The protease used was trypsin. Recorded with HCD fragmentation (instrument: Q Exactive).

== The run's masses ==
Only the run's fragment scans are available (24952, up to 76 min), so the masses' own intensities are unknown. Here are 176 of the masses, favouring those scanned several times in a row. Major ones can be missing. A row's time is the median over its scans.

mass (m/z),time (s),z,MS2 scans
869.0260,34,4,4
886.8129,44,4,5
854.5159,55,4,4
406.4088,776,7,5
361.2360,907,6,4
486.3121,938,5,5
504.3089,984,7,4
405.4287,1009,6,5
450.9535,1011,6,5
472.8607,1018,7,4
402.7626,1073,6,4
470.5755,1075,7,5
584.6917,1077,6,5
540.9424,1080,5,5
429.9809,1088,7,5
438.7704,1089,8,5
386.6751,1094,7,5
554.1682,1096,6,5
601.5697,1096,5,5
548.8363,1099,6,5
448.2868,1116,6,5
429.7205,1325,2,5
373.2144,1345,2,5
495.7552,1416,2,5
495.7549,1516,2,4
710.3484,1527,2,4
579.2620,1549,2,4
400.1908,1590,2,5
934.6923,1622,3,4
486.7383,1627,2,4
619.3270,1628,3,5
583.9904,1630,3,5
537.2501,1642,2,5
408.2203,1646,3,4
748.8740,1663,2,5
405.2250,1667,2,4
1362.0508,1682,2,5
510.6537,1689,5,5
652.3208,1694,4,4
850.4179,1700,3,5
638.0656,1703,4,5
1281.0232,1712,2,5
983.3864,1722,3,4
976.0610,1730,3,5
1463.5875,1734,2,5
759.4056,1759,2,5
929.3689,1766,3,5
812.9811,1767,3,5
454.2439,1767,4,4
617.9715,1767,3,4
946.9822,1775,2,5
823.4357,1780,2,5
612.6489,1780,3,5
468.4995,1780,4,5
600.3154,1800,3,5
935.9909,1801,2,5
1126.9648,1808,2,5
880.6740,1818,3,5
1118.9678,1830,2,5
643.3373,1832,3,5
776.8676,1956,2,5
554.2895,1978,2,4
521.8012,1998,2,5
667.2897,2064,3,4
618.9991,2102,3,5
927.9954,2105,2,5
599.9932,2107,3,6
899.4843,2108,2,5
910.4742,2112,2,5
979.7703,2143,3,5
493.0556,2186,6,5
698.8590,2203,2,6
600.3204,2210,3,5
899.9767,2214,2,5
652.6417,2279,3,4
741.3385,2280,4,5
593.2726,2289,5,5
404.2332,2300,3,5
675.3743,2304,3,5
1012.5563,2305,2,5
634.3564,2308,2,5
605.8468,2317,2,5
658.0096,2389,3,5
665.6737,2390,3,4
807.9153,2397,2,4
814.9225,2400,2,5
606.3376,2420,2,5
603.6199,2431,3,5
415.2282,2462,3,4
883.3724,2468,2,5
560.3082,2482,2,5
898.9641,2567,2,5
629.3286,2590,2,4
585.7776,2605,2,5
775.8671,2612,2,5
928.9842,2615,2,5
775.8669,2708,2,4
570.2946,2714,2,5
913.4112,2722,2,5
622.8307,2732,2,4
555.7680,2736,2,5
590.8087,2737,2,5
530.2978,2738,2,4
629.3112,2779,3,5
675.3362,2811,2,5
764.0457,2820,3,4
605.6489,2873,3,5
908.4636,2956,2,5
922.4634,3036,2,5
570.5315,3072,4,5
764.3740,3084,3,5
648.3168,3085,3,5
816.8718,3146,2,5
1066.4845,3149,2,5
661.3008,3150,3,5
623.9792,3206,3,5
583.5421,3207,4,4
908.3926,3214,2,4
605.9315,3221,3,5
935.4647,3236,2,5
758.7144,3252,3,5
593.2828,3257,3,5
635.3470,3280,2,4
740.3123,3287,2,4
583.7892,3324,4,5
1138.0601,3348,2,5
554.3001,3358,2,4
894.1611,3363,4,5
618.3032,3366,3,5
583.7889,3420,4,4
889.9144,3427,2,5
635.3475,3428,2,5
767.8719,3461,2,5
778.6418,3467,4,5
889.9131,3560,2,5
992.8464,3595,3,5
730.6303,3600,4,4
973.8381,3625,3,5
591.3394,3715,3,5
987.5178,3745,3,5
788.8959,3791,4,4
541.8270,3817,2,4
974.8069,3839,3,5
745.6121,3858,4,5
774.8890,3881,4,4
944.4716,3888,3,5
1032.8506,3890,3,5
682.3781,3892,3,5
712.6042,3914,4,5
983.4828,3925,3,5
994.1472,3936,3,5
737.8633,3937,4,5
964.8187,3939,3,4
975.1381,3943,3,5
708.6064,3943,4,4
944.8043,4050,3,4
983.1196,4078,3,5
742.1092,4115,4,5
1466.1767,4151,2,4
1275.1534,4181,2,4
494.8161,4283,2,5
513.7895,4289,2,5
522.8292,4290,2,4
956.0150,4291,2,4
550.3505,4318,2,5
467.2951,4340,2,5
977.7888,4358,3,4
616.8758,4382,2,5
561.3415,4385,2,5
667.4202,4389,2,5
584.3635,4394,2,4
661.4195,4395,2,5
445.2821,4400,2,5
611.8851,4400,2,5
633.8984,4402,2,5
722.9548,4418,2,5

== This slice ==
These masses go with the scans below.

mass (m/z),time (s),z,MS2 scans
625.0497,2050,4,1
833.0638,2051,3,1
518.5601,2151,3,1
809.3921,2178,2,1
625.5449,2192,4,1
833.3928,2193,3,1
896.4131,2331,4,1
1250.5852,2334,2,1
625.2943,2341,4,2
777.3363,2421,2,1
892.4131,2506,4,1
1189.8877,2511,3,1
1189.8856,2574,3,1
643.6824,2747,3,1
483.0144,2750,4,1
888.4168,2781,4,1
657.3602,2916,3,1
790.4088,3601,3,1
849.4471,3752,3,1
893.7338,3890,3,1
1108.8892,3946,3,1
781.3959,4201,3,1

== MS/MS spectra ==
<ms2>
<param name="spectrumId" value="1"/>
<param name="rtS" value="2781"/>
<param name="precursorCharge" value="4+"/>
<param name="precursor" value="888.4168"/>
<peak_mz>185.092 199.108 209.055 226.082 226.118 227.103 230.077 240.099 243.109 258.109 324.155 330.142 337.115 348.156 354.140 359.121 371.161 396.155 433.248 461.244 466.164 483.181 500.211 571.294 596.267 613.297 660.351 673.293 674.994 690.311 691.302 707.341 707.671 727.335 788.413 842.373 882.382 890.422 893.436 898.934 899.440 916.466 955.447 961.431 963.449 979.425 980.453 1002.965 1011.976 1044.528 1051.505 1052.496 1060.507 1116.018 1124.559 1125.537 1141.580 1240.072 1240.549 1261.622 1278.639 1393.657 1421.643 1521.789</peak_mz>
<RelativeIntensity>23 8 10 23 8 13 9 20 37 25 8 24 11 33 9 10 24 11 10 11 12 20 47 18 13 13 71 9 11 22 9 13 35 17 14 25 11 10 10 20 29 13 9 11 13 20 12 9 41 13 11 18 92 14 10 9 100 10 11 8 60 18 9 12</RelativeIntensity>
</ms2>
Peak labels:
y10 1141.580
y19^2 1060.507
y6 660.351
y11 1278.639
b4 500.211
y18^2 1011.976
b2 243.109
PSY internal 348.156
y8-NH3 899.440
QE internal 258.109
PS internal 185.092
b2-NH3 226.082
PSYLND internal 690.311
b4-NH3 483.181
y16^2 898.934
QE-H2O internal 240.099
y12 1393.657
y10^2 571.294
y7 788.413
y20-H2O^2 1116.018
b5 613.297
EP internal 227.103
y9 1044.528
y17^2 963.449
y19^3 707.341
y8 916.466
b5-NH3 596.267
y18^3 674.994
y19-H2O^2 1051.505
NDE internal 359.121
y10-NH3 1124.559
y16-NH3^2 890.422
b3-NH3 354.140
ND internal 230.077
y18-H2O^2 1002.965
PQ internal 226.118
y11-NH3 1261.622
EPP internal 324.155
EP-CO internal 199.108
Top candidate: NQQEIPSYLNDEPPEGSMKDHPQQQPGMLSR
Confidence: high, 99%

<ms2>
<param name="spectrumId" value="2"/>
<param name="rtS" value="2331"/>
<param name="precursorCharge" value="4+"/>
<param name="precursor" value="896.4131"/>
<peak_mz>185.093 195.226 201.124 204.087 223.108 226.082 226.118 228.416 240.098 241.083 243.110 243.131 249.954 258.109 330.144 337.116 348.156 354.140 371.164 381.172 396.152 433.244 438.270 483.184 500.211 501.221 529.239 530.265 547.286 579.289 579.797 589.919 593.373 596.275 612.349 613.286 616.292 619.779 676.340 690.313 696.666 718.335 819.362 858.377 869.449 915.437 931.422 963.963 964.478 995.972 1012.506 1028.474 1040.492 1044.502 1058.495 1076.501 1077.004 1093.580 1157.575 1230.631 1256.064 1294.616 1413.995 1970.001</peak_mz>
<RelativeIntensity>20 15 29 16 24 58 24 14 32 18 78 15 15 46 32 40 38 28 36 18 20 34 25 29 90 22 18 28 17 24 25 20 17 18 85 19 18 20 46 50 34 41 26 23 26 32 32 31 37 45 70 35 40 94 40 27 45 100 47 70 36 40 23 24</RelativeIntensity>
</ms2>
Compared with scan 1, this peptide measures about 31.99 Da heavier. Shared peaks include that scan's b2, b4 and b5. Shifted by that mass, divided by the ion's charge: scan 1's y19^2 to 1076.501.
Peak labels:
y19-CH4SO^2 1044.502
b4 500.211
b2 243.110
y11-CH4SO 1230.631
b2-NH3 226.082
y10 1157.575
y6 676.340
y19^2 iso1 1077.004
y11 1294.616
PSY internal 348.156
b3 371.164
y27^3 1028.474
PSY-H2O internal 330.144
y8-NH3 915.437
b4-NH3 483.184
b3-NH3 354.140
y19^2 1076.501
y5 579.289
b5 613.286
PPEG internal 381.172
b5-NH3 596.275
Top candidate: NQQEIPSYLNDEPPEGSM(ox)KDHPQQQPGM(ox)LSR
Confidence: fairly high, 90%

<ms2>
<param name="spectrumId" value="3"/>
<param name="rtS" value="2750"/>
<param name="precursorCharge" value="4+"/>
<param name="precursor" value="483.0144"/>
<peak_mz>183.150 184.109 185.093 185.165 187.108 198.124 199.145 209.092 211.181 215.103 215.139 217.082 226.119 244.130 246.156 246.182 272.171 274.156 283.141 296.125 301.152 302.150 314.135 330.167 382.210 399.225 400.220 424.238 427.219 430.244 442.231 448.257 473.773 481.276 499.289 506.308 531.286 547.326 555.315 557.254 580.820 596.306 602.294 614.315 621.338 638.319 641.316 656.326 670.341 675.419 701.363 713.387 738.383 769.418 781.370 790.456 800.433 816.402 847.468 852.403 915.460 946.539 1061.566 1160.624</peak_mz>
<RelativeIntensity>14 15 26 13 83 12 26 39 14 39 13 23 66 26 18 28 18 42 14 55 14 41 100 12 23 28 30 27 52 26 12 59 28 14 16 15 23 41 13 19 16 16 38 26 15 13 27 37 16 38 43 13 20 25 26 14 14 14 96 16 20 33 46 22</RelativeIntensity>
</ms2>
Peak labels:
PSE internal 314.135
y7 847.468
a2 187.108
y3 448.257
PSE-H2O internal 296.125
PSEI internal 427.219
y9 1061.566
y4 547.326
b2 215.103
y5 675.419
b6 656.326
y8 946.539
VGDK internal 400.220
y2 246.182
y8^2 473.773
y7^2 424.238
PSEIVD internal 641.316
y3-H2O 430.244
y9^2 531.286
y10 1160.624
y10^2 580.820
GDK internal 301.152
b6-H2O 638.319
KPSE internal 442.231
SEI internal 330.167
Top candidate: VDKPSEIVDVGDKVW(ox)VK
Confidence: fairly high, 90%

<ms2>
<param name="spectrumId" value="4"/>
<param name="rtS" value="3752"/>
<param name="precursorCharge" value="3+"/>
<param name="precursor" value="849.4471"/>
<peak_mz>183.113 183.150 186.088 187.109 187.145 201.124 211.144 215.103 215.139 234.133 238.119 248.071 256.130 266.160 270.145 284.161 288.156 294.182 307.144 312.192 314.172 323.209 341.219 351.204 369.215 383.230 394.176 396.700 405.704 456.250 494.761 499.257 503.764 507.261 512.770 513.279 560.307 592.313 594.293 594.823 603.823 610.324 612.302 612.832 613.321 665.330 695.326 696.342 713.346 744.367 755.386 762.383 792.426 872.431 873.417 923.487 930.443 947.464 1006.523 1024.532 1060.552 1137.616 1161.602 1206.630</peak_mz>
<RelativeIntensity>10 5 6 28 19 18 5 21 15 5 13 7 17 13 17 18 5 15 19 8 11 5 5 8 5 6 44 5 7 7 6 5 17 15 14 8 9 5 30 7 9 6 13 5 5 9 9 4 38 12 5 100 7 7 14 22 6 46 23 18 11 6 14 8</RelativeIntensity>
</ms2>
Peak labels:
y7 762.383
y9 947.464
y3 394.176
y5 594.293
a2 187.109
b2 215.103
y2 307.144
LT-CO internal 187.145
LS internal 201.124
SVT-H2O internal 270.145
PAS internal 256.130
TPL-H2O internal 294.182
LT internal 215.139
y4 507.261
y8-NH3 873.417
y11 1161.602
PAS-H2O internal 238.119
y7-H2O 744.367
y10 1060.552
b3 314.172
LS-H2O internal 183.113
y6 665.330
TPL internal 312.192
SC(cam) internal 248.071
y9-NH3 930.443
GQ internal 186.088
PL-CO internal 183.150
SVT internal 288.156
PASI internal 369.215
PL internal 211.144
Top candidate: DVVMTQTPLTLSVTIGQPASISC(cam)K
Confidence: high, 99%

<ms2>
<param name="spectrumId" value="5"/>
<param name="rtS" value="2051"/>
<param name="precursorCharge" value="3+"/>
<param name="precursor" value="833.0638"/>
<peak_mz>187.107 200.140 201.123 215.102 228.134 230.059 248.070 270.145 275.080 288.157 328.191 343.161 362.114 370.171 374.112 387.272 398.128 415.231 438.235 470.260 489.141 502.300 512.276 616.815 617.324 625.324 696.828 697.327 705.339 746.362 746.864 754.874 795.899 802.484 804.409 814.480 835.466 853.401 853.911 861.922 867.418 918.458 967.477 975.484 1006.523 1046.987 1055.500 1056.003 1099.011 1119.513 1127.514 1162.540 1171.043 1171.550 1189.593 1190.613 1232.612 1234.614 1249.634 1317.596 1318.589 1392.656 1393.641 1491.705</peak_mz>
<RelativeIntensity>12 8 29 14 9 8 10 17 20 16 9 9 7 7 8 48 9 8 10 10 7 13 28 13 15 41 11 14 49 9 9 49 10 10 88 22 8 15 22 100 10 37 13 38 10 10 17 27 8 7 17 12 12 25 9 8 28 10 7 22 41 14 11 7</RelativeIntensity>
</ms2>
Peak labels:
y15^2 861.922
y14^2 804.409
y12^2 705.339
y13^2 754.874
y3 387.272
y11^2 625.324
y17^2 975.484
y16^2 918.458
y9^2 512.276
y11-NH3 1232.612
y18^2 iso1 1056.003
y21^2 iso1 1171.550
C(cam)N internal 275.080
y18^2 1055.500
y15-NH3^2 853.401
y12-NH3 1392.656
DV internal 215.102
y12-NH3^2 iso1 697.327
y11-NH3^2 616.815
y4 502.300
y21^2 1171.043
VS internal 187.107
y21-NH3^2 1162.540
y12-NH3^2 696.828
SC(cam) internal 248.070
y9-NH3 1006.523
y14-NH3^2 795.899
y18-NH3^2 1046.987
NID internal 343.161
y13-NH3^2 iso1 746.864
NI internal 228.134
y13-NH3^2 746.362
y19^2 1099.011
SC(cam)-H2O internal 230.059
NI-CO internal 200.140
y11 1249.634
SC(cam)N internal 362.114
y13-NH3 1491.705
b5-H2O 370.171
Top candidate: GVSGSC(cam)NIDVVC(cam)PEGNGHRDVIR
Confidence: high, 99%

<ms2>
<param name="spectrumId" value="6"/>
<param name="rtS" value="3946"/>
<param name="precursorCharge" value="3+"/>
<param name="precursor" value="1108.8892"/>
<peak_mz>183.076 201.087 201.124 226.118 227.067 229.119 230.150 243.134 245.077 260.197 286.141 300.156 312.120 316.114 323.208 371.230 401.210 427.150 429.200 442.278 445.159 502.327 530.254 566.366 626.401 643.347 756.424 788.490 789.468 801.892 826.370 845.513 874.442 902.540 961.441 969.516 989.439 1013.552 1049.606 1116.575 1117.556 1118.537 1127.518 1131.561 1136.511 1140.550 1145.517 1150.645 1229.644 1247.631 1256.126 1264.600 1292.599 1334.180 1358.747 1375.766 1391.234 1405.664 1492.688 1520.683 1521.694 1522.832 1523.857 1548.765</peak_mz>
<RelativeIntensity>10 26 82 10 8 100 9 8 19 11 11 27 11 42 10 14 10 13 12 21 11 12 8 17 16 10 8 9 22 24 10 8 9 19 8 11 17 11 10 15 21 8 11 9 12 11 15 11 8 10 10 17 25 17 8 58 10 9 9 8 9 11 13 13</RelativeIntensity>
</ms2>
Peak labels:
b2 229.119
a2 201.124
AED internal 316.114
b3 300.156
y3-H2O 371.230
y28^2 1548.765
b4 429.200
y4 502.327
y2 260.197
EAED internal 445.159
y19^2 1013.552
DLG internal 286.141
y25^2 1391.234
y22-H2O^2 1247.631
y7 788.490
Top candidate: VEAEDLGVYYC(cam)VQGT(-h2o)HFPLTFGAGTKLELK
Confidence: very low, 15%
Competing matches: VEAEDLGVYYC(cam)VQGTHFPLT(-h2o)FGAGTKLELK, very low, 15%
The site of the modification is ambiguous.

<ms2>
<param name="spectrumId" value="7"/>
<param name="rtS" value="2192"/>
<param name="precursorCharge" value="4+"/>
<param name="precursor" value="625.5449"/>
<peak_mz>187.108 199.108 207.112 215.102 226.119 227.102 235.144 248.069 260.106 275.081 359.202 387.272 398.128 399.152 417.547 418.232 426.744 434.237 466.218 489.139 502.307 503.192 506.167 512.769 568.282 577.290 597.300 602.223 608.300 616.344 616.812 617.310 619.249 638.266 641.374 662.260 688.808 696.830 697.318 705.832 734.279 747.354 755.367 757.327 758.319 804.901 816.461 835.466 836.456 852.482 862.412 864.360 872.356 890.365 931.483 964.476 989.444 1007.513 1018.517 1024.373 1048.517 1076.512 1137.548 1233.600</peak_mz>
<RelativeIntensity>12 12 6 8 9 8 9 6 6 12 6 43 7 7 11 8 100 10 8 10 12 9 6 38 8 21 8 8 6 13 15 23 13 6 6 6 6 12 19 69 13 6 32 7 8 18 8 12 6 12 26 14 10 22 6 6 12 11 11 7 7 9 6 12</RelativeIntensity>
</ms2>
Peak labels:
y7^2 426.744
y12^2 705.832
y3 387.272
y9^2 512.769
y13^2 755.367
y15^2 862.412
y11-NH3^2 617.310
b9 890.365
y10^2 577.290
y12-NH3^2 697.318
y14^2 804.901
y11-H2O^2 616.812
VS internal 187.108
PE-CO internal 199.108
y11-NH3 1233.600
y7 852.482
y12-H2O^2 696.830
b10 989.444
C(cam)N internal 275.081
y9-NH3 1007.513
y11^3 417.547
b9-H2O 872.356
b3-H2O 226.119
C(cam)NID internal 503.192
N(deam)GHR internal 466.218
y7-NH3^2 418.232
DV internal 215.102
y10-H2O^2 568.282
b8-NH3 758.319
PE internal 227.102
PEGN(deam) internal 399.152
b8-H2O 757.327
VC(cam) internal 260.106
SC(cam) internal 248.069
y5-NH3 641.374
b7 662.260
Top candidate: GVSGSC(cam)NIDVVC(cam)PEGN(deam)GHRDVIR isolated at M+1
Confidence: fairly high, 90%

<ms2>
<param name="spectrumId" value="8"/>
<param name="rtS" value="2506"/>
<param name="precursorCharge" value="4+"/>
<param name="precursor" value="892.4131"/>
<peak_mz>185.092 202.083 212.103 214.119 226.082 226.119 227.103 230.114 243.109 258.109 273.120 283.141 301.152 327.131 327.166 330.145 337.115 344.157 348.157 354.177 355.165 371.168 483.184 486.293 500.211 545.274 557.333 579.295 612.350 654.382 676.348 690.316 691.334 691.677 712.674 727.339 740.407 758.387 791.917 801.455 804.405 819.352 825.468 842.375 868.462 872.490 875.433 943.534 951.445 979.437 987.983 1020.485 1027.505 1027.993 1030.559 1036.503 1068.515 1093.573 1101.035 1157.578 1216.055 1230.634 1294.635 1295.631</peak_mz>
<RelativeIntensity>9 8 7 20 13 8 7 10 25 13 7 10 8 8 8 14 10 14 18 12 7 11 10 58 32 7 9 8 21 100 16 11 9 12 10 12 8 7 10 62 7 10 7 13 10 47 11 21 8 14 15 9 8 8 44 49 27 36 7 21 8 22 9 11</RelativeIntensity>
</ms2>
Against scan 2, this peptide measures about 16.00 Da lighter. Recurring here: that scan's b2, b3, b4, y5, y6, y10 and y11. Moved by the same mass, divided by the ion's charge: scan 2's y19^2 to 1068.515.
Peak labels:
y19-CH4SO^2 1036.503
y10-CH4SO 1093.573
b4 500.211
y19^2 1068.515
b2 243.109
y11-CH4SO 1230.634
y6-CH4SO 612.350
y10 1157.578
y6 676.348
b2-NH3 226.082
b3 371.168
y11 iso1 1295.631
y19^3 712.674
b4-NH3 483.184
y8-CH4SO 868.462
y11 1294.635
y7-CH4SO 740.407
y5 579.295
y7 804.405
Top candidate: NQQEIPSYLNDEPPEGSMKDHPQQQPGM(ox)LSR
Confidence: fairly high, 90%

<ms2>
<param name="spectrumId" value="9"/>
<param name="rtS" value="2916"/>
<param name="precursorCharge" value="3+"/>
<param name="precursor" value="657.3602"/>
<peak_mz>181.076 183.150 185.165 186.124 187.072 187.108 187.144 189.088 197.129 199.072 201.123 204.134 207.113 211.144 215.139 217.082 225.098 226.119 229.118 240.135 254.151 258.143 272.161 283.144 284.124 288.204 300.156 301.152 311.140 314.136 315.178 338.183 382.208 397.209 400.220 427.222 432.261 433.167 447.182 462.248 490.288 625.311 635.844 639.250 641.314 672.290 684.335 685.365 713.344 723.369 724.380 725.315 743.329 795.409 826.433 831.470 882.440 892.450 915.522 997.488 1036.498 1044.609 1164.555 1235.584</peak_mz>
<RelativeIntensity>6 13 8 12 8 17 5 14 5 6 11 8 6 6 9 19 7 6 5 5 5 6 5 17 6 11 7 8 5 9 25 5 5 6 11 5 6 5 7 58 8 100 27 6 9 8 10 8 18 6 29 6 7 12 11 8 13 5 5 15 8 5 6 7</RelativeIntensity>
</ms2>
Peak labels:
b6 713.344
a2 187.108
b3 400.220
b7 826.433
y7 831.470
y3 432.261
b4-H2O^2 240.135
b3-H2O 382.208
Top candidate: VDK(cam)PSEIVDVGDKVWVK
Confidence: very low, 25%
Competing matches: VD(cam)KPSEIVDVGDKVWVK, very low, 5%; (cam)-VDKPSEIVDVGDKVWVK, very low, 5%
The site of the modification is ambiguous.

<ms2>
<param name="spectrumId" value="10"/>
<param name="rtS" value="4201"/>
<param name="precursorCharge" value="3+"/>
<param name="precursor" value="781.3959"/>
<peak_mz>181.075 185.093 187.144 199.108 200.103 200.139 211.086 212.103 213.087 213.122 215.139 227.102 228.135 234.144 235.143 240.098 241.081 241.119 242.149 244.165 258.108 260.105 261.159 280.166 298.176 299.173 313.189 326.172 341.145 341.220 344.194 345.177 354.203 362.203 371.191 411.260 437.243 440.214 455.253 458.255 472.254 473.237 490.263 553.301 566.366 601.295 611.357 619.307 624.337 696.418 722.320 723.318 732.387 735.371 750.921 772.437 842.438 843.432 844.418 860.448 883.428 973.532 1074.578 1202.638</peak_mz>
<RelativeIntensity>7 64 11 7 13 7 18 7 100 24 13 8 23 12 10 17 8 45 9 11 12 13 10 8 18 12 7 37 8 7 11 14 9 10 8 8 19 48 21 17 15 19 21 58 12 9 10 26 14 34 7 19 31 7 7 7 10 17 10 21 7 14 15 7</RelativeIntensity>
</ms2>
Peak labels:
b2 213.087
a2 185.093
b5 553.301
b4 440.214
b3 326.172
y6 732.387
y5 619.307
LN internal 228.135
y4 490.263
y7 860.448
y4-NH3 473.237
a3 298.176
QE-H2O internal 240.098
y9 1074.578
y4-H2O 472.254
y8 973.532
y3-NH3 345.177
b6 624.337
AQ internal 200.103
QM internal 260.105
TL internal 215.139
y2 234.144
ALN internal 299.173
QE internal 258.108
y3-H2O 344.194
TL-CO internal 187.144
y7-H2O 842.438
y3 362.203
y5-H2O 601.295
LQ internal 242.149
QLE internal 371.191
LAQ internal 313.189
LNL internal 341.220
b7-NH3 735.371
b8 883.428
LN-CO internal 200.139
y10 1202.638
Top candidate: (+26)-DALNLAQMQEQTLQLEQQSK
Confidence: fairly high, 90%

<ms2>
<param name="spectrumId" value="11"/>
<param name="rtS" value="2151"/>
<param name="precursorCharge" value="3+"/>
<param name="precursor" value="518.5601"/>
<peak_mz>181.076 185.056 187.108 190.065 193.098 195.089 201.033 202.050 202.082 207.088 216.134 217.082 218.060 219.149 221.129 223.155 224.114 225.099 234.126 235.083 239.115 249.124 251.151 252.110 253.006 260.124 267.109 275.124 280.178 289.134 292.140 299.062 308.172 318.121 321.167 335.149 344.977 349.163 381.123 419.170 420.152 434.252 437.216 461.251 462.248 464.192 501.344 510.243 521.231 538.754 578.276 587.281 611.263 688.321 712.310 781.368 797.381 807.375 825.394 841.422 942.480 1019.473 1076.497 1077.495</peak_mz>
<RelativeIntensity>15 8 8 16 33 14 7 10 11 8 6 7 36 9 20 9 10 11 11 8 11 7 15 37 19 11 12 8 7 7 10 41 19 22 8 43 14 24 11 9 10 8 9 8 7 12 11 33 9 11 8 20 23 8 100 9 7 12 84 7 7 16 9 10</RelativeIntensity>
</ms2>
Peak labels:
y5 712.310
y6 825.394
y2 335.149
GH(cam) internal 252.110
b2 218.060
y7^2 510.243
PGH(cam) internal 349.163
y4 611.263
y2-NH3 318.121
TF-CO internal 221.129
y9^2 587.281
H(cam)L internal 308.172
y7 1019.473
a2 190.065
y3 464.192
y6-H2O 807.375
y8^2 538.754
b3 381.123
y8 iso1 1077.495
GH(cam)-CO internal 224.114
y8 1076.497
y9-H2O^2 578.276
y11-H2O^2 688.321
H(cam)L-CO internal 280.178
PGH(cam)L internal 462.248
TF internal 249.124
Top candidate: C(cam)GYPGH(cam)LTFEC(cam)R
Confidence: fairly high, 90%

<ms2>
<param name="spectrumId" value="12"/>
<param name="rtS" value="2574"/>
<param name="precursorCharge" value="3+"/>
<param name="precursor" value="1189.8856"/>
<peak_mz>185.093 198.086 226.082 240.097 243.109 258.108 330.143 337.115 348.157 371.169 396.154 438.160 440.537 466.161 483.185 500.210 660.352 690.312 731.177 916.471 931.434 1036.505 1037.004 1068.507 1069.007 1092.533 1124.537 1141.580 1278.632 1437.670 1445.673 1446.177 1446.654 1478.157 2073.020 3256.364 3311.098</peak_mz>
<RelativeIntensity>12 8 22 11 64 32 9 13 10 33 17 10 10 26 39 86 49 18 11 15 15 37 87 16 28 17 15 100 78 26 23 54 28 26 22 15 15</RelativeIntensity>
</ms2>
Peak labels:
y10 1141.580
y19-CH4SO^2 iso1 1037.004
b4 500.210
y11 1278.632
b2 243.109
y6 660.352
b4-NH3 483.185
y19-CH4SO^2 1036.505
b3 371.169
QE internal 258.108
y19^2 iso1 1069.007
b2-NH3 226.082
PSYLND internal 690.312
y19^2 1068.507
y8 916.471
PS internal 185.093
QE-H2O internal 240.097
PSY internal 348.157
PSY-H2O internal 330.143
Top candidate: NQQEIPSYLNDEPPEGSM(ox)KDHPQQQPGMLSR isolated at M+1
Confidence: medium, 75%
Competing matches: NQQEIPSYLN(deam)DEPPEGSM(ox)KDHPQQQPGMLSR, very low, 10%
Deamidation and a 13C precursor both add about 1 Da.

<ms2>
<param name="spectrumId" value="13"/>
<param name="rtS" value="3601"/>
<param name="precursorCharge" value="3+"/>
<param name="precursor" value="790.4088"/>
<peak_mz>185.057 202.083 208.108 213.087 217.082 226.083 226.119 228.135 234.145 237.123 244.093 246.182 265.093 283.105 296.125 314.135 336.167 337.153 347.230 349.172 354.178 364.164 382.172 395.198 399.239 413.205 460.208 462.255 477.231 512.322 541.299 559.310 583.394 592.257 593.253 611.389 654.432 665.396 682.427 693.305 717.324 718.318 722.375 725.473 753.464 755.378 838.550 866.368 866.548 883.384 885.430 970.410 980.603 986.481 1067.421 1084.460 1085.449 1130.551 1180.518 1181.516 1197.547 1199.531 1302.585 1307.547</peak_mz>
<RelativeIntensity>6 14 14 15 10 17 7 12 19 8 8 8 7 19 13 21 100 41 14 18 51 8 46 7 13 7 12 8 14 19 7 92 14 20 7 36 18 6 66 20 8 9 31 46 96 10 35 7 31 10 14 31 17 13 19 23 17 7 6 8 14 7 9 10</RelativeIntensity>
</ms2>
Peak labels:
b7 753.464
y5 559.310
b6 682.427
a7 725.473
b5 611.389
a8 838.550
b8 866.548
y6 722.375
PDT internal 314.135
b4 512.322
a6 654.432
b9 980.603
y3 347.230
y7 885.430
a5 583.394
GGS internal 202.083
b3 399.239
y8 986.481
PDT-H2O internal 296.125
y12 1302.585
y4 462.255
y2 246.182
PDTV internal 413.205
y5-H2O 541.299
y10 1130.551
b6-NH3 665.396
Top candidate: RLELVAAINSN(deam)GGSTYYPDTVK
Confidence: fairly high, 85%

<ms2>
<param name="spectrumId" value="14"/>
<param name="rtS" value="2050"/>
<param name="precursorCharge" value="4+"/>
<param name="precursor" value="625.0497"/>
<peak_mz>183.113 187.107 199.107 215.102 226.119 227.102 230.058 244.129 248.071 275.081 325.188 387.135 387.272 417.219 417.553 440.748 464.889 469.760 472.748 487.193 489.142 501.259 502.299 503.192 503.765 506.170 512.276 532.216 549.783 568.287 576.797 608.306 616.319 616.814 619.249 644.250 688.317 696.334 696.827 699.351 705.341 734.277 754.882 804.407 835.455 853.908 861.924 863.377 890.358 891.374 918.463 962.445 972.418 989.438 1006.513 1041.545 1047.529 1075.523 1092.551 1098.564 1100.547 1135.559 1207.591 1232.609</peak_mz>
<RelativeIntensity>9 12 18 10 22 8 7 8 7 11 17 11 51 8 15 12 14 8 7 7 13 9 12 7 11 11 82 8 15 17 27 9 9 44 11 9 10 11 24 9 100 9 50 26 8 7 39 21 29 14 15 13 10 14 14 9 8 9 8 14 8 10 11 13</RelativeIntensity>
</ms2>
The same neutral mass as scan 5, in a different charge state and at about the same time. Shared peaks include that scan's y3, y4, y9^2, y12^2, y13^2, y14^2, y15^2 and y16^2.
Peak labels:
y12^2 705.341
y9^2 512.276
y3 387.272
y13^2 754.882
y11-NH3^2 616.814
y15^2 861.924
y10^2 576.797
y14^2 804.407
y12-NH3^2 696.827
b3-H2O 226.119
PE-CO internal 199.107
y10-NH3^2 568.287
y16^2 918.463
b10 989.438
y9-NH3 1006.513
y11-NH3 1232.609
y4 502.299
VS internal 187.107
y9-NH3^2 503.765
C(cam)N internal 275.081
C(cam)PE internal 387.135
y12-H2O^2 696.334
b10-NH3 972.418
DV internal 215.102
y10-NH3 1135.559
y11-H2O^2 616.319
b7-H2O 644.250
b3 244.129
y11^3 417.219
y7-NH3 835.455
PE internal 227.102
SC(cam)-H2O internal 230.058
SC(cam) internal 248.071
C(cam)NID internal 503.192
Top candidate: GVSGSC(cam)NIDVVC(cam)PEGNGHRDVIR
Confidence: high, 99%

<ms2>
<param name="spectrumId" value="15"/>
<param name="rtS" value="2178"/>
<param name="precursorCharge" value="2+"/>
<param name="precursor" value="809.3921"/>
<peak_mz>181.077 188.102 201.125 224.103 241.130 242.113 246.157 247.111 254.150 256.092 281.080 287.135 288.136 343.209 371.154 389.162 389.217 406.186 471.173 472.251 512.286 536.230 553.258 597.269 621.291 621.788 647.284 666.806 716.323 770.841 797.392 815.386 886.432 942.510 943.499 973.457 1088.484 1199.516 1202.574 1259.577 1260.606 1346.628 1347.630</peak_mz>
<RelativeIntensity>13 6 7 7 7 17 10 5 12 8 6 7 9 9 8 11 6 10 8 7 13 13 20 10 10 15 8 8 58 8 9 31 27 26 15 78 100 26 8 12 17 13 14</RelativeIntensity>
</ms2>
Peak labels:
y9 1088.484
y8 973.457
y5 716.323
y6 815.386
y7 886.432
y10-H2O 1199.516
y4 553.258
y4-NH3 536.230
y3-NH3 389.162
y2 246.157
y3 406.186
YFC(cam) internal 471.173
b2 201.125
Top candidate: SLISEDSAVYFC(cam)AR
Confidence: fairly high, 90%

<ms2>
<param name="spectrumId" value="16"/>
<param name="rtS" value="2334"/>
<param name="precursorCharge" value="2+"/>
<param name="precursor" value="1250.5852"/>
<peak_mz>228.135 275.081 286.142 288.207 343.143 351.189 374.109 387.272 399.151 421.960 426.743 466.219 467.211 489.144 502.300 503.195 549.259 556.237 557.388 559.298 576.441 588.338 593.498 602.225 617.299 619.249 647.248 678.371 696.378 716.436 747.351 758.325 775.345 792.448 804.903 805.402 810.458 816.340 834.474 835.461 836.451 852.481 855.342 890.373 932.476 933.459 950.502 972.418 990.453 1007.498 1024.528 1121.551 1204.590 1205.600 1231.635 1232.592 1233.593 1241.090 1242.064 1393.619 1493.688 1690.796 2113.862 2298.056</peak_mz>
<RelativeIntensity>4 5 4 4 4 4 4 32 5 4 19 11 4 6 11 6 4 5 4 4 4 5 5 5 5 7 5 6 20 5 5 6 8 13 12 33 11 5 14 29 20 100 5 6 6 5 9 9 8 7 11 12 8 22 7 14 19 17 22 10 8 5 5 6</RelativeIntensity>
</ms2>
Peak labels:
y7 852.481
y14^2 iso1 805.402
y3 387.272
y7-NH3 835.461
y11-NH3 1233.593
precursor-NH3^2 1241.090
y7-H2O 834.474
y14^2 804.903
y9 1024.528
y4 502.300
N(deam)GHR internal 466.219
y12-NH3 1393.619
b10-NH3 972.418
b8 775.345
y9-NH3 1007.498
C(cam)NID internal 503.195
b8-NH3 758.325
b9 890.373
a8 747.351
C(cam)N internal 275.081
y11-NH3^2 617.299
PEGN(deam) internal 399.151
GHR internal 351.189
y2 288.207
NI internal 228.135
Top candidate: GVSGSC(cam)NIDVVC(cam)PEGN(deam)GHRDVIR isolated at M+2
Confidence: fairly high, 90%

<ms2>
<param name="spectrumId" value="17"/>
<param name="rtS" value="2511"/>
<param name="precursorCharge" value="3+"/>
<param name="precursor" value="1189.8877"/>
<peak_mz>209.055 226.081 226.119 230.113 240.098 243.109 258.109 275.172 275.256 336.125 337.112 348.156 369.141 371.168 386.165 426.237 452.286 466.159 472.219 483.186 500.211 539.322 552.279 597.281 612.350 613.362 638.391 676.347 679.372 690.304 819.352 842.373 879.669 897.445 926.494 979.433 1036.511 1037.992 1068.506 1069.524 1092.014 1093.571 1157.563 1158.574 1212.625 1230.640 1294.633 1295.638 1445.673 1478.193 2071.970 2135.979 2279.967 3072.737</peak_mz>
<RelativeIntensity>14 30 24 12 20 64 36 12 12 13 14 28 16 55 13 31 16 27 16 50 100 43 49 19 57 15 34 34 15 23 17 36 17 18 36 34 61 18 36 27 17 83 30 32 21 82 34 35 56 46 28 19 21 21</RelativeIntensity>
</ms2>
Peak labels:
b4 500.211
y10-CH4SO 1093.571
y11-CH4SO 1230.640
b2 243.109
y19-CH4SO^2 1036.511
y6-CH4SO 612.350
b3 371.168
b4-NH3 483.186
y19^2 1068.506
y11 iso1 1295.638
y11 1294.633
y6 676.347
y10 iso1 1158.574
b2-NH3 226.081
y10 1157.563
PSY internal 348.156
y19 2135.979
a4 472.219
QQE internal 386.165
Top candidate: NQQEIPSYLNDEPPEGSMKDHPQQQPGM(ox)LSR isolated at M+1
Confidence: low, 40%
Competing matches: NQQEIPSYLNDEPPEGSMKDHPQQQP(ox)GMLSR isolated at M+1, very low, 20%
The site of the modification is ambiguous.

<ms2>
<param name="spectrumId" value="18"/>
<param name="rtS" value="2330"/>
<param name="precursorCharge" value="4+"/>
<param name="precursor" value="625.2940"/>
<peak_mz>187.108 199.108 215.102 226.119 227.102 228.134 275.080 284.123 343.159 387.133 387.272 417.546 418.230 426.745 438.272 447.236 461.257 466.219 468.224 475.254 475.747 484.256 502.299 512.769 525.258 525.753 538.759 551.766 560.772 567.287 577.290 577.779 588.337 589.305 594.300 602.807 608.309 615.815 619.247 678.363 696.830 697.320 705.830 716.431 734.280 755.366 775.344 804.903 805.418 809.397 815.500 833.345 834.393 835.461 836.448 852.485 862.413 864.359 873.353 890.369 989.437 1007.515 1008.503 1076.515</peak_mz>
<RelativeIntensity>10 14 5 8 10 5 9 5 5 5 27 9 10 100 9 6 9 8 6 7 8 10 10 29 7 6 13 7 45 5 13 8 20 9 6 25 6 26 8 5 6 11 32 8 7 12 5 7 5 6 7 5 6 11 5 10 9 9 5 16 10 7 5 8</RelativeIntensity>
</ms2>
Against scan 14, this peptide measures about 0.98 Da heavier. Shared peaks include that scan's b10, y3 and y4. Shifted by that mass, divided by the ion's charge: that scan's y9^2 to 512.769, y10^2 to 577.290, y11^3 to 417.546, y12^2 to 705.830, y13^2 to 755.366.
Peak labels:
y7^2 426.745
y12^2 705.830
y9^2 512.769
y3 387.272
b9 890.369
PE-CO internal 199.108
y10^2 577.290
y13^2 755.366
y12-NH3^2 697.320
y7-NH3 835.461
b10 989.437
y4 502.299
VS internal 187.108
y8^2 484.256
y7-NH3^2 418.230
PE internal 227.102
y7 852.485
y11^3 417.546
y15^2 862.413
C(cam)N internal 275.080
y8-NH3^2 475.747
b3-H2O 226.119
N(deam)GHR internal 466.219
y14^2 804.903
y8-H2O^2 475.254
y12-H2O^2 696.830
b8 775.344
C(cam)PE internal 387.133
PEG internal 284.123
DV internal 215.102
NID internal 343.159
NI internal 228.134
Top candidate: GVSGSC(cam)NIDVVC(cam)PEGN(deam)GHRDVIR
Confidence: high, 98%

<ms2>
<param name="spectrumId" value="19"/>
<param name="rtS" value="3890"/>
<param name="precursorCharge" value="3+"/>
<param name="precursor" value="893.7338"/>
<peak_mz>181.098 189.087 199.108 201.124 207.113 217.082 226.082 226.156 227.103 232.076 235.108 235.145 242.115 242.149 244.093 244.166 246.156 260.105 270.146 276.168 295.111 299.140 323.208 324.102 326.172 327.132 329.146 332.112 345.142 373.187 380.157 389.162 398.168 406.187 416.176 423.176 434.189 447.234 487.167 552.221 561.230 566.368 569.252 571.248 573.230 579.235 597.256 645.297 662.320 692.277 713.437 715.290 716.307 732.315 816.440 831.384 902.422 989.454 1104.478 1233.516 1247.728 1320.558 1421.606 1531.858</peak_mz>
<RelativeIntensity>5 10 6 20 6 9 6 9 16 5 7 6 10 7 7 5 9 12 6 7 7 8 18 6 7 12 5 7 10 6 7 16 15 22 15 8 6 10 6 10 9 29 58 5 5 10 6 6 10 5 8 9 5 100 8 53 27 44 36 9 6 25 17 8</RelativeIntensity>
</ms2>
Peak labels:
y5 732.315
y4 569.252
y6 831.384
y8 989.454
y9 1104.478
y7 902.422
y11 1320.558
y3 406.187
LS internal 201.124
y12 1421.606
y3-NH3 389.162
b5-H2O 416.176
YY internal 327.132
y4-NH3 552.221
ST internal 189.087
b4-H2O 345.142
y10 1233.516
SE internal 217.082
y5-NH3 715.290
y2 246.156
YY-CO internal 299.140
AY internal 235.108
SED internal 332.112
YM internal 295.111
b3-H2O 244.093
b6 597.256
YC(cam) internal 324.102
b5 434.189
YYC(cam) internal 487.167
AY-CO internal 207.113
C(cam)A internal 232.076
Top candidate: SSSTAYMELSSLTSEDSAVYYC(cam)AR isolated at M+1
Confidence: fairly high, 90%

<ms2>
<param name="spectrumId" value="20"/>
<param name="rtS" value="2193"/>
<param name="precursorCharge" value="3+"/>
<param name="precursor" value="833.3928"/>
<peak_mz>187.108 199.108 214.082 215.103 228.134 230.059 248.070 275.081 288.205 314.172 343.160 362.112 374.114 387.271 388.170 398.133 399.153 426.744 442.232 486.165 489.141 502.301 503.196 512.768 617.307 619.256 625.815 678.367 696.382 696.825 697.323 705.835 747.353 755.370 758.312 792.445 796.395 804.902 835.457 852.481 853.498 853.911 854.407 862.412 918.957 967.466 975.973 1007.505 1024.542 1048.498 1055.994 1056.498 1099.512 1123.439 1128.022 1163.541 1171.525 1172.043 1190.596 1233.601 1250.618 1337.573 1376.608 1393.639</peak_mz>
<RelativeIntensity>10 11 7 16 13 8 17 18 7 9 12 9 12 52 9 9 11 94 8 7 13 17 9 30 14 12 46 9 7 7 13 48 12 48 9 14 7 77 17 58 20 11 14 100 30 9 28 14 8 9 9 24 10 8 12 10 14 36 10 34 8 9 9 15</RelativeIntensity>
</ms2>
The same neutral mass as scan 18, in a different charge state, but 2 min earlier. The peaks in common include that scan's y4, y7, y7^2, y9^2, y12^2, y13^2, y14^2 and y15^2.
Peak labels:
y15^2 862.412
y7^2 426.744
y14^2 804.902
y7 852.481
y3 387.271
y12^2 705.835
y13^2 755.370
y11^2 625.815
y11-NH3 1233.601
y16^2 918.957
y9^2 512.768
y17^2 975.973
C(cam)N internal 275.081
y7-NH3 835.457
SC(cam) internal 248.070
y4 502.301
DV internal 215.103
y12-NH3 1393.639
y9-NH3 1007.505
y15-NH3^2 iso1 854.407
y11-NH3^2 617.307
y21^2 1171.525
NI internal 228.134
y12-NH3^2 697.323
NID internal 343.160
y20^2 1128.022
PEGN(deam) internal 399.153
y15-NH3^2 853.911
y19^2 1099.512
VS internal 187.108
y17-NH3^2 967.466
y18^2 1055.994
C(cam)NID internal 503.196
DVV internal 314.172
b8-NH3 758.312
SC(cam)N internal 362.112
NIDV internal 442.232
y9 1024.542
SC(cam)-H2O internal 230.059
y11 1250.618
y2 288.205
y12-H2O^2 696.825
y14-NH3^2 796.395
Top candidate: GVSGSC(cam)NIDVVC(cam)PEGN(deam)GHRDVIR
Confidence: high, 98%

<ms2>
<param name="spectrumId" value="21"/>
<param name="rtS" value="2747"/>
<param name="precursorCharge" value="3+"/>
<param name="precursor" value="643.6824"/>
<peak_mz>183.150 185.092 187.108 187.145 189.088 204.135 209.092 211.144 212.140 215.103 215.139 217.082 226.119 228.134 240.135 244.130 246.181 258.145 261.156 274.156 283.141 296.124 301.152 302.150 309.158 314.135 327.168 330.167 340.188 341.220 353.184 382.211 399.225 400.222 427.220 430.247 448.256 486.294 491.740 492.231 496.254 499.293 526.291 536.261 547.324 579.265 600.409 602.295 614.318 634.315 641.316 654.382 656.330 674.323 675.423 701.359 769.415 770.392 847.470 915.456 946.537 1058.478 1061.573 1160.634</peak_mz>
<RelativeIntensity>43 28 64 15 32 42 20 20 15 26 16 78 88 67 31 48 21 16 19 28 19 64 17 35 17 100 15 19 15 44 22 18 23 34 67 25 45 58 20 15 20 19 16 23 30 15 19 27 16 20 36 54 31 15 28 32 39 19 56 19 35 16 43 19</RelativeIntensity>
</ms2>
Same neutral mass as scan 3, in a different charge state and at about the same time. Recurring here: that scan's y2, y3, y4, y5, y7, y8, y9 and y10.
Peak labels:
PSE internal 314.135
PSEI internal 427.220
PSE-H2O internal 296.124
a2 187.108
y7 847.470
y3 448.256
y9 1061.573
b7 769.415
PSEIVD internal 641.316
y8 946.537
VGDK internal 400.222
b6 656.330
y4 547.324
y5 675.423
b2 215.103
y3-H2O 430.247
y2 246.181
y10 1160.634
SEI internal 330.167
GDK internal 301.152
PSEIV internal 526.291
Top candidate: VDKPSEIVDVGDKVW(ox)VK
Confidence: fairly high, 90%

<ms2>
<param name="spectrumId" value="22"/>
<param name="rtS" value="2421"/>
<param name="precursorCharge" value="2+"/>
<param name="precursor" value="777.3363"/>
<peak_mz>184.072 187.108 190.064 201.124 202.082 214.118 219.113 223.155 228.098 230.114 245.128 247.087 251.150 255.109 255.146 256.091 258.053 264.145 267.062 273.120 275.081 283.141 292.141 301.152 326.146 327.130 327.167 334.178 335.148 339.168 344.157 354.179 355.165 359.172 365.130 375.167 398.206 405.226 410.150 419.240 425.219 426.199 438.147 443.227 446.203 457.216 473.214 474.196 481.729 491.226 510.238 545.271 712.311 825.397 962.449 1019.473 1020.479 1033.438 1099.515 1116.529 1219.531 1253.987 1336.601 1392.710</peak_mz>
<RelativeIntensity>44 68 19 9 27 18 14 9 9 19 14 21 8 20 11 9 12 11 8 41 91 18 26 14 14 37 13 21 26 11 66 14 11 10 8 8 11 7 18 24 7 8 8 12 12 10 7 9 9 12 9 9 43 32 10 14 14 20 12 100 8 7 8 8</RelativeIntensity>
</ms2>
Same neutral mass as scan 11, at another charge, but 5 min later. A modification may sit on another residue here, which would move the fragments between the two sites. The peaks in common include scan 11's y2, y5 and y6.
Peak labels:
y9 1116.529
b2 275.081
y5 712.311
y6 825.397
y2 335.148
PGH internal 292.141
a2 247.087
a1 190.064
a3 410.150
y8 iso1 1020.479
y8 1019.473
y9-NH3 1099.515
y7 962.449
y7^2 481.729
y8^2 510.238
GYPG internal 375.167
b10 1219.531
b3 438.147
y11 1336.601
y7-NH3^2 473.214
PGHL internal 405.226
Top candidate: (cam)-C(cam)GYPGHLTFEC(cam)R
Confidence: fairly high, 85%

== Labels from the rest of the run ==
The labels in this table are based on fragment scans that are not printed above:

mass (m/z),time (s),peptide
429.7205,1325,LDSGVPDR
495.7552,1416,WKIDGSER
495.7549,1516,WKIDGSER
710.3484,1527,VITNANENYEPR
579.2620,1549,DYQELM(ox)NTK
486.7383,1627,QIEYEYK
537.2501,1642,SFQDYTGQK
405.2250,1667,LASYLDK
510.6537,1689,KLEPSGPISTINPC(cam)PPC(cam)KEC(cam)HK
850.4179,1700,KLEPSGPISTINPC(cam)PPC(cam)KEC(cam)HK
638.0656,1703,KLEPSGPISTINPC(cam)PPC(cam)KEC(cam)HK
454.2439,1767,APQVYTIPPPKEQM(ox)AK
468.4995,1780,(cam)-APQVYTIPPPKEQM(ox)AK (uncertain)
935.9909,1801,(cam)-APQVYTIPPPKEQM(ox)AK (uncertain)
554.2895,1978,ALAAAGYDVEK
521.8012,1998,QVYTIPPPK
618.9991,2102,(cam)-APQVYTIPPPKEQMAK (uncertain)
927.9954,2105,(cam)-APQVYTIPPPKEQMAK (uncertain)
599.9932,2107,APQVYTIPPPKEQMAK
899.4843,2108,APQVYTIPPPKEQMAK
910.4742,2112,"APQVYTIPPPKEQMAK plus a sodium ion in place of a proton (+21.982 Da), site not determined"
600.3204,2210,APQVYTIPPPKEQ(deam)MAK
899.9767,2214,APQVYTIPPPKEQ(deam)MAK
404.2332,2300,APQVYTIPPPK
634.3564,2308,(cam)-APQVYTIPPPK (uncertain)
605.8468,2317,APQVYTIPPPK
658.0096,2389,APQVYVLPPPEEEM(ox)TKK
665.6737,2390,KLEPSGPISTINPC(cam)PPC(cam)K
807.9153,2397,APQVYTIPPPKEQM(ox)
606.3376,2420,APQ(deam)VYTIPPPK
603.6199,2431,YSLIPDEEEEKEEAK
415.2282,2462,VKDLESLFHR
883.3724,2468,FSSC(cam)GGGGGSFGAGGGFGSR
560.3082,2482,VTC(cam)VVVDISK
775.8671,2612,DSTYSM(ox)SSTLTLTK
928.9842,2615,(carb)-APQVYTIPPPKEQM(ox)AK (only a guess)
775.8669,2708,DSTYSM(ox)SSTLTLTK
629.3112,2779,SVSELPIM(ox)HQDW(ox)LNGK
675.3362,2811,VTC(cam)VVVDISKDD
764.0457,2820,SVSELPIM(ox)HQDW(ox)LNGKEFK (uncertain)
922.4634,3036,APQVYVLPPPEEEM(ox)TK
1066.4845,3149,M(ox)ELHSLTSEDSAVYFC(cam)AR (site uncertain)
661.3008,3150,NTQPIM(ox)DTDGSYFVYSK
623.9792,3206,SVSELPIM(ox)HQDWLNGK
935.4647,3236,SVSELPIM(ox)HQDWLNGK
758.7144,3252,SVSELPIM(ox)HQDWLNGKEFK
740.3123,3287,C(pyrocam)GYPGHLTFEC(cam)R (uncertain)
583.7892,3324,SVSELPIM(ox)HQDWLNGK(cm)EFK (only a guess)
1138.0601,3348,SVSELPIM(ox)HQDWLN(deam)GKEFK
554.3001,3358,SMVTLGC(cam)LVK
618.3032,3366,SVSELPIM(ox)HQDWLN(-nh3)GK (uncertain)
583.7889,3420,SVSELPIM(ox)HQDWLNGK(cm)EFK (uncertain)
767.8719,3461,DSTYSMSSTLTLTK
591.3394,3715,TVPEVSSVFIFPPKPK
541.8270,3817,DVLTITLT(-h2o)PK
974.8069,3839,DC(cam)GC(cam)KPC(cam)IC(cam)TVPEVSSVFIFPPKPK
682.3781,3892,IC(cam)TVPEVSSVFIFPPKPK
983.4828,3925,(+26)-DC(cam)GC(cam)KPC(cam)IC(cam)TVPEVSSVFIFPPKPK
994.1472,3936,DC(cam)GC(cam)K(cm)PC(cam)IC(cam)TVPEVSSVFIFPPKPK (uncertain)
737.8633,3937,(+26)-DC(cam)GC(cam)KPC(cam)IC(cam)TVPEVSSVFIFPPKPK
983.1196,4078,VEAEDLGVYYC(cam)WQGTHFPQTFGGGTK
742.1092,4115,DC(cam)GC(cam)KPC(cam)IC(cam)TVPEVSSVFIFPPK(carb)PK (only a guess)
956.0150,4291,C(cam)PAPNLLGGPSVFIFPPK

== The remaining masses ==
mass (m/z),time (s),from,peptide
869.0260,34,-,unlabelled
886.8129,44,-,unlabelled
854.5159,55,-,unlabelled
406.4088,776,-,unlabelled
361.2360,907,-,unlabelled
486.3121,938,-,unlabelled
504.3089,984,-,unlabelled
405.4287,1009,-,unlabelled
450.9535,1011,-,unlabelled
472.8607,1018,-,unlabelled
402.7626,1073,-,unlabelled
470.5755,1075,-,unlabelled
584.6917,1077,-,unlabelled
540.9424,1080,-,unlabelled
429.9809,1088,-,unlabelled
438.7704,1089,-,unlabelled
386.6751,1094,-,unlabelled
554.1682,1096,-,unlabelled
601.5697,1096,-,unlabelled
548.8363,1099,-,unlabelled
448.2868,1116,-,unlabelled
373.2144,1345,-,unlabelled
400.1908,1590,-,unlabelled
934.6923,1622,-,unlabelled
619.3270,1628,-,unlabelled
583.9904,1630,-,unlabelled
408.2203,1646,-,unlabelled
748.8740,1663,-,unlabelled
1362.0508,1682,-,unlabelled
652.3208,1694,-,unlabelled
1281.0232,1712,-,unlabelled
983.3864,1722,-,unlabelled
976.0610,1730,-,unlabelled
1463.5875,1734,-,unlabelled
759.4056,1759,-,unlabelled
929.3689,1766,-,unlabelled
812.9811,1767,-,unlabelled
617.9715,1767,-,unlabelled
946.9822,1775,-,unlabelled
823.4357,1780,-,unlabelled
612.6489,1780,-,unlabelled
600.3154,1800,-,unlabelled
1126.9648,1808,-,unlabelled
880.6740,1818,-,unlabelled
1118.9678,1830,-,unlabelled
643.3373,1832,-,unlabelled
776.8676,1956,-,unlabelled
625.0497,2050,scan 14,GVSGSC(cam)NIDVVC(cam)PEGNGHRDVIR
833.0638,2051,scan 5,GVSGSC(cam)NIDVVC(cam)PEGNGHRDVIR
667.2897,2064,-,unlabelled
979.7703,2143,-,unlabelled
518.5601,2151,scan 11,C(cam)GYPGH(cam)LTFEC(cam)R
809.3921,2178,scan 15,SLISEDSAVYFC(cam)AR
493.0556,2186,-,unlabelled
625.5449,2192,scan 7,GVSGSC(cam)NIDVVC(cam)PEGN(deam)GHRDVIR isolated at M+1
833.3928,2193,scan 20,GVSGSC(cam)NIDVVC(cam)PEGN(deam)GHRDVIR
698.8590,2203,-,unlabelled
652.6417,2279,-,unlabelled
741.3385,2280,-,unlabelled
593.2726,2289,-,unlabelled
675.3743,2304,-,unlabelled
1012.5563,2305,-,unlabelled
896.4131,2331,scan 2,NQQEIPSYLNDEPPEGSM(ox)KDHPQQQPGM(ox)LSR
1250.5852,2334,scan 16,GVSGSC(cam)NIDVVC(cam)PEGN(deam)GHRDVIR isolated at M+2
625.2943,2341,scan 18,GVSGSC(cam)NIDVVC(cam)PEGN(deam)GHRDVIR
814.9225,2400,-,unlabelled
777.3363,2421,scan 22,(cam)-C(cam)GYPGHLTFEC(cam)R
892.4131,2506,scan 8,NQQEIPSYLNDEPPEGSMKDHPQQQPGM(ox)LSR
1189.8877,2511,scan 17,NQQEIPSYLNDEPPEGSMKDHPQQQPGM(ox)LSR isolated at M+1 (only a guess)
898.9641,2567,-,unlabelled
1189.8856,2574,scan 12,NQQEIPSYLNDEPPEGSM(ox)KDHPQQQPGMLSR isolated at M+1 (uncertain)
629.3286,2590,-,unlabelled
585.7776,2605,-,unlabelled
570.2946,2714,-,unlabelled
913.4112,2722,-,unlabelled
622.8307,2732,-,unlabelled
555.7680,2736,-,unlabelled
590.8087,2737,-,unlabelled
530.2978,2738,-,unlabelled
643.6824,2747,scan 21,VDKPSEIVDVGDKVW(ox)VK
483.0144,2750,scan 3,VDKPSEIVDVGDKVW(ox)VK
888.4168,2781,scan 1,NQQEIPSYLNDEPPEGSMKDHPQQQPGMLSR
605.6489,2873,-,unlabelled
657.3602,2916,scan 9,VDK(cam)PSEIVDVGDKVWVK (only a guess)
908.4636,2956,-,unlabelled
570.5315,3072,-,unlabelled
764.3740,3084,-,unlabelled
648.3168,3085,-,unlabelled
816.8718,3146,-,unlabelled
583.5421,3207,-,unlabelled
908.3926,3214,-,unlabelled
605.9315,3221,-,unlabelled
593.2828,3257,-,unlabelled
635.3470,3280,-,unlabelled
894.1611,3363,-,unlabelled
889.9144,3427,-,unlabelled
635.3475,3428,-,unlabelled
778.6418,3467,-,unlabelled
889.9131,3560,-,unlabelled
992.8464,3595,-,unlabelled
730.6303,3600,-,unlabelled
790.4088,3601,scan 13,RLELVAAINSN(deam)GGSTYYPDTVK
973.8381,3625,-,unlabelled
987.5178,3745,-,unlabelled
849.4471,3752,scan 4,DVVMTQTPLTLSVTIGQPASISC(cam)K
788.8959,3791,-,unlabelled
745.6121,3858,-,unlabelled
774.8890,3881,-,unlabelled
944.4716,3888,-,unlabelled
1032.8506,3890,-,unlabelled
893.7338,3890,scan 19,SSSTAYMELSSLTSEDSAVYYC(cam)AR isolated at M+1
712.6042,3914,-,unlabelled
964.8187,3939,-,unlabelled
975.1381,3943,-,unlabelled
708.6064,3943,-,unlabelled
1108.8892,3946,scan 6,VEAEDLGVYYC(cam)VQGT(-h2o)HFPLTFGAGTKLELK (only a guess)
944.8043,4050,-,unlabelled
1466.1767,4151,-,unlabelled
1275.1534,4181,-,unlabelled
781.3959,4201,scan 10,(+26)-DALNLAQMQEQTLQLEQQSK
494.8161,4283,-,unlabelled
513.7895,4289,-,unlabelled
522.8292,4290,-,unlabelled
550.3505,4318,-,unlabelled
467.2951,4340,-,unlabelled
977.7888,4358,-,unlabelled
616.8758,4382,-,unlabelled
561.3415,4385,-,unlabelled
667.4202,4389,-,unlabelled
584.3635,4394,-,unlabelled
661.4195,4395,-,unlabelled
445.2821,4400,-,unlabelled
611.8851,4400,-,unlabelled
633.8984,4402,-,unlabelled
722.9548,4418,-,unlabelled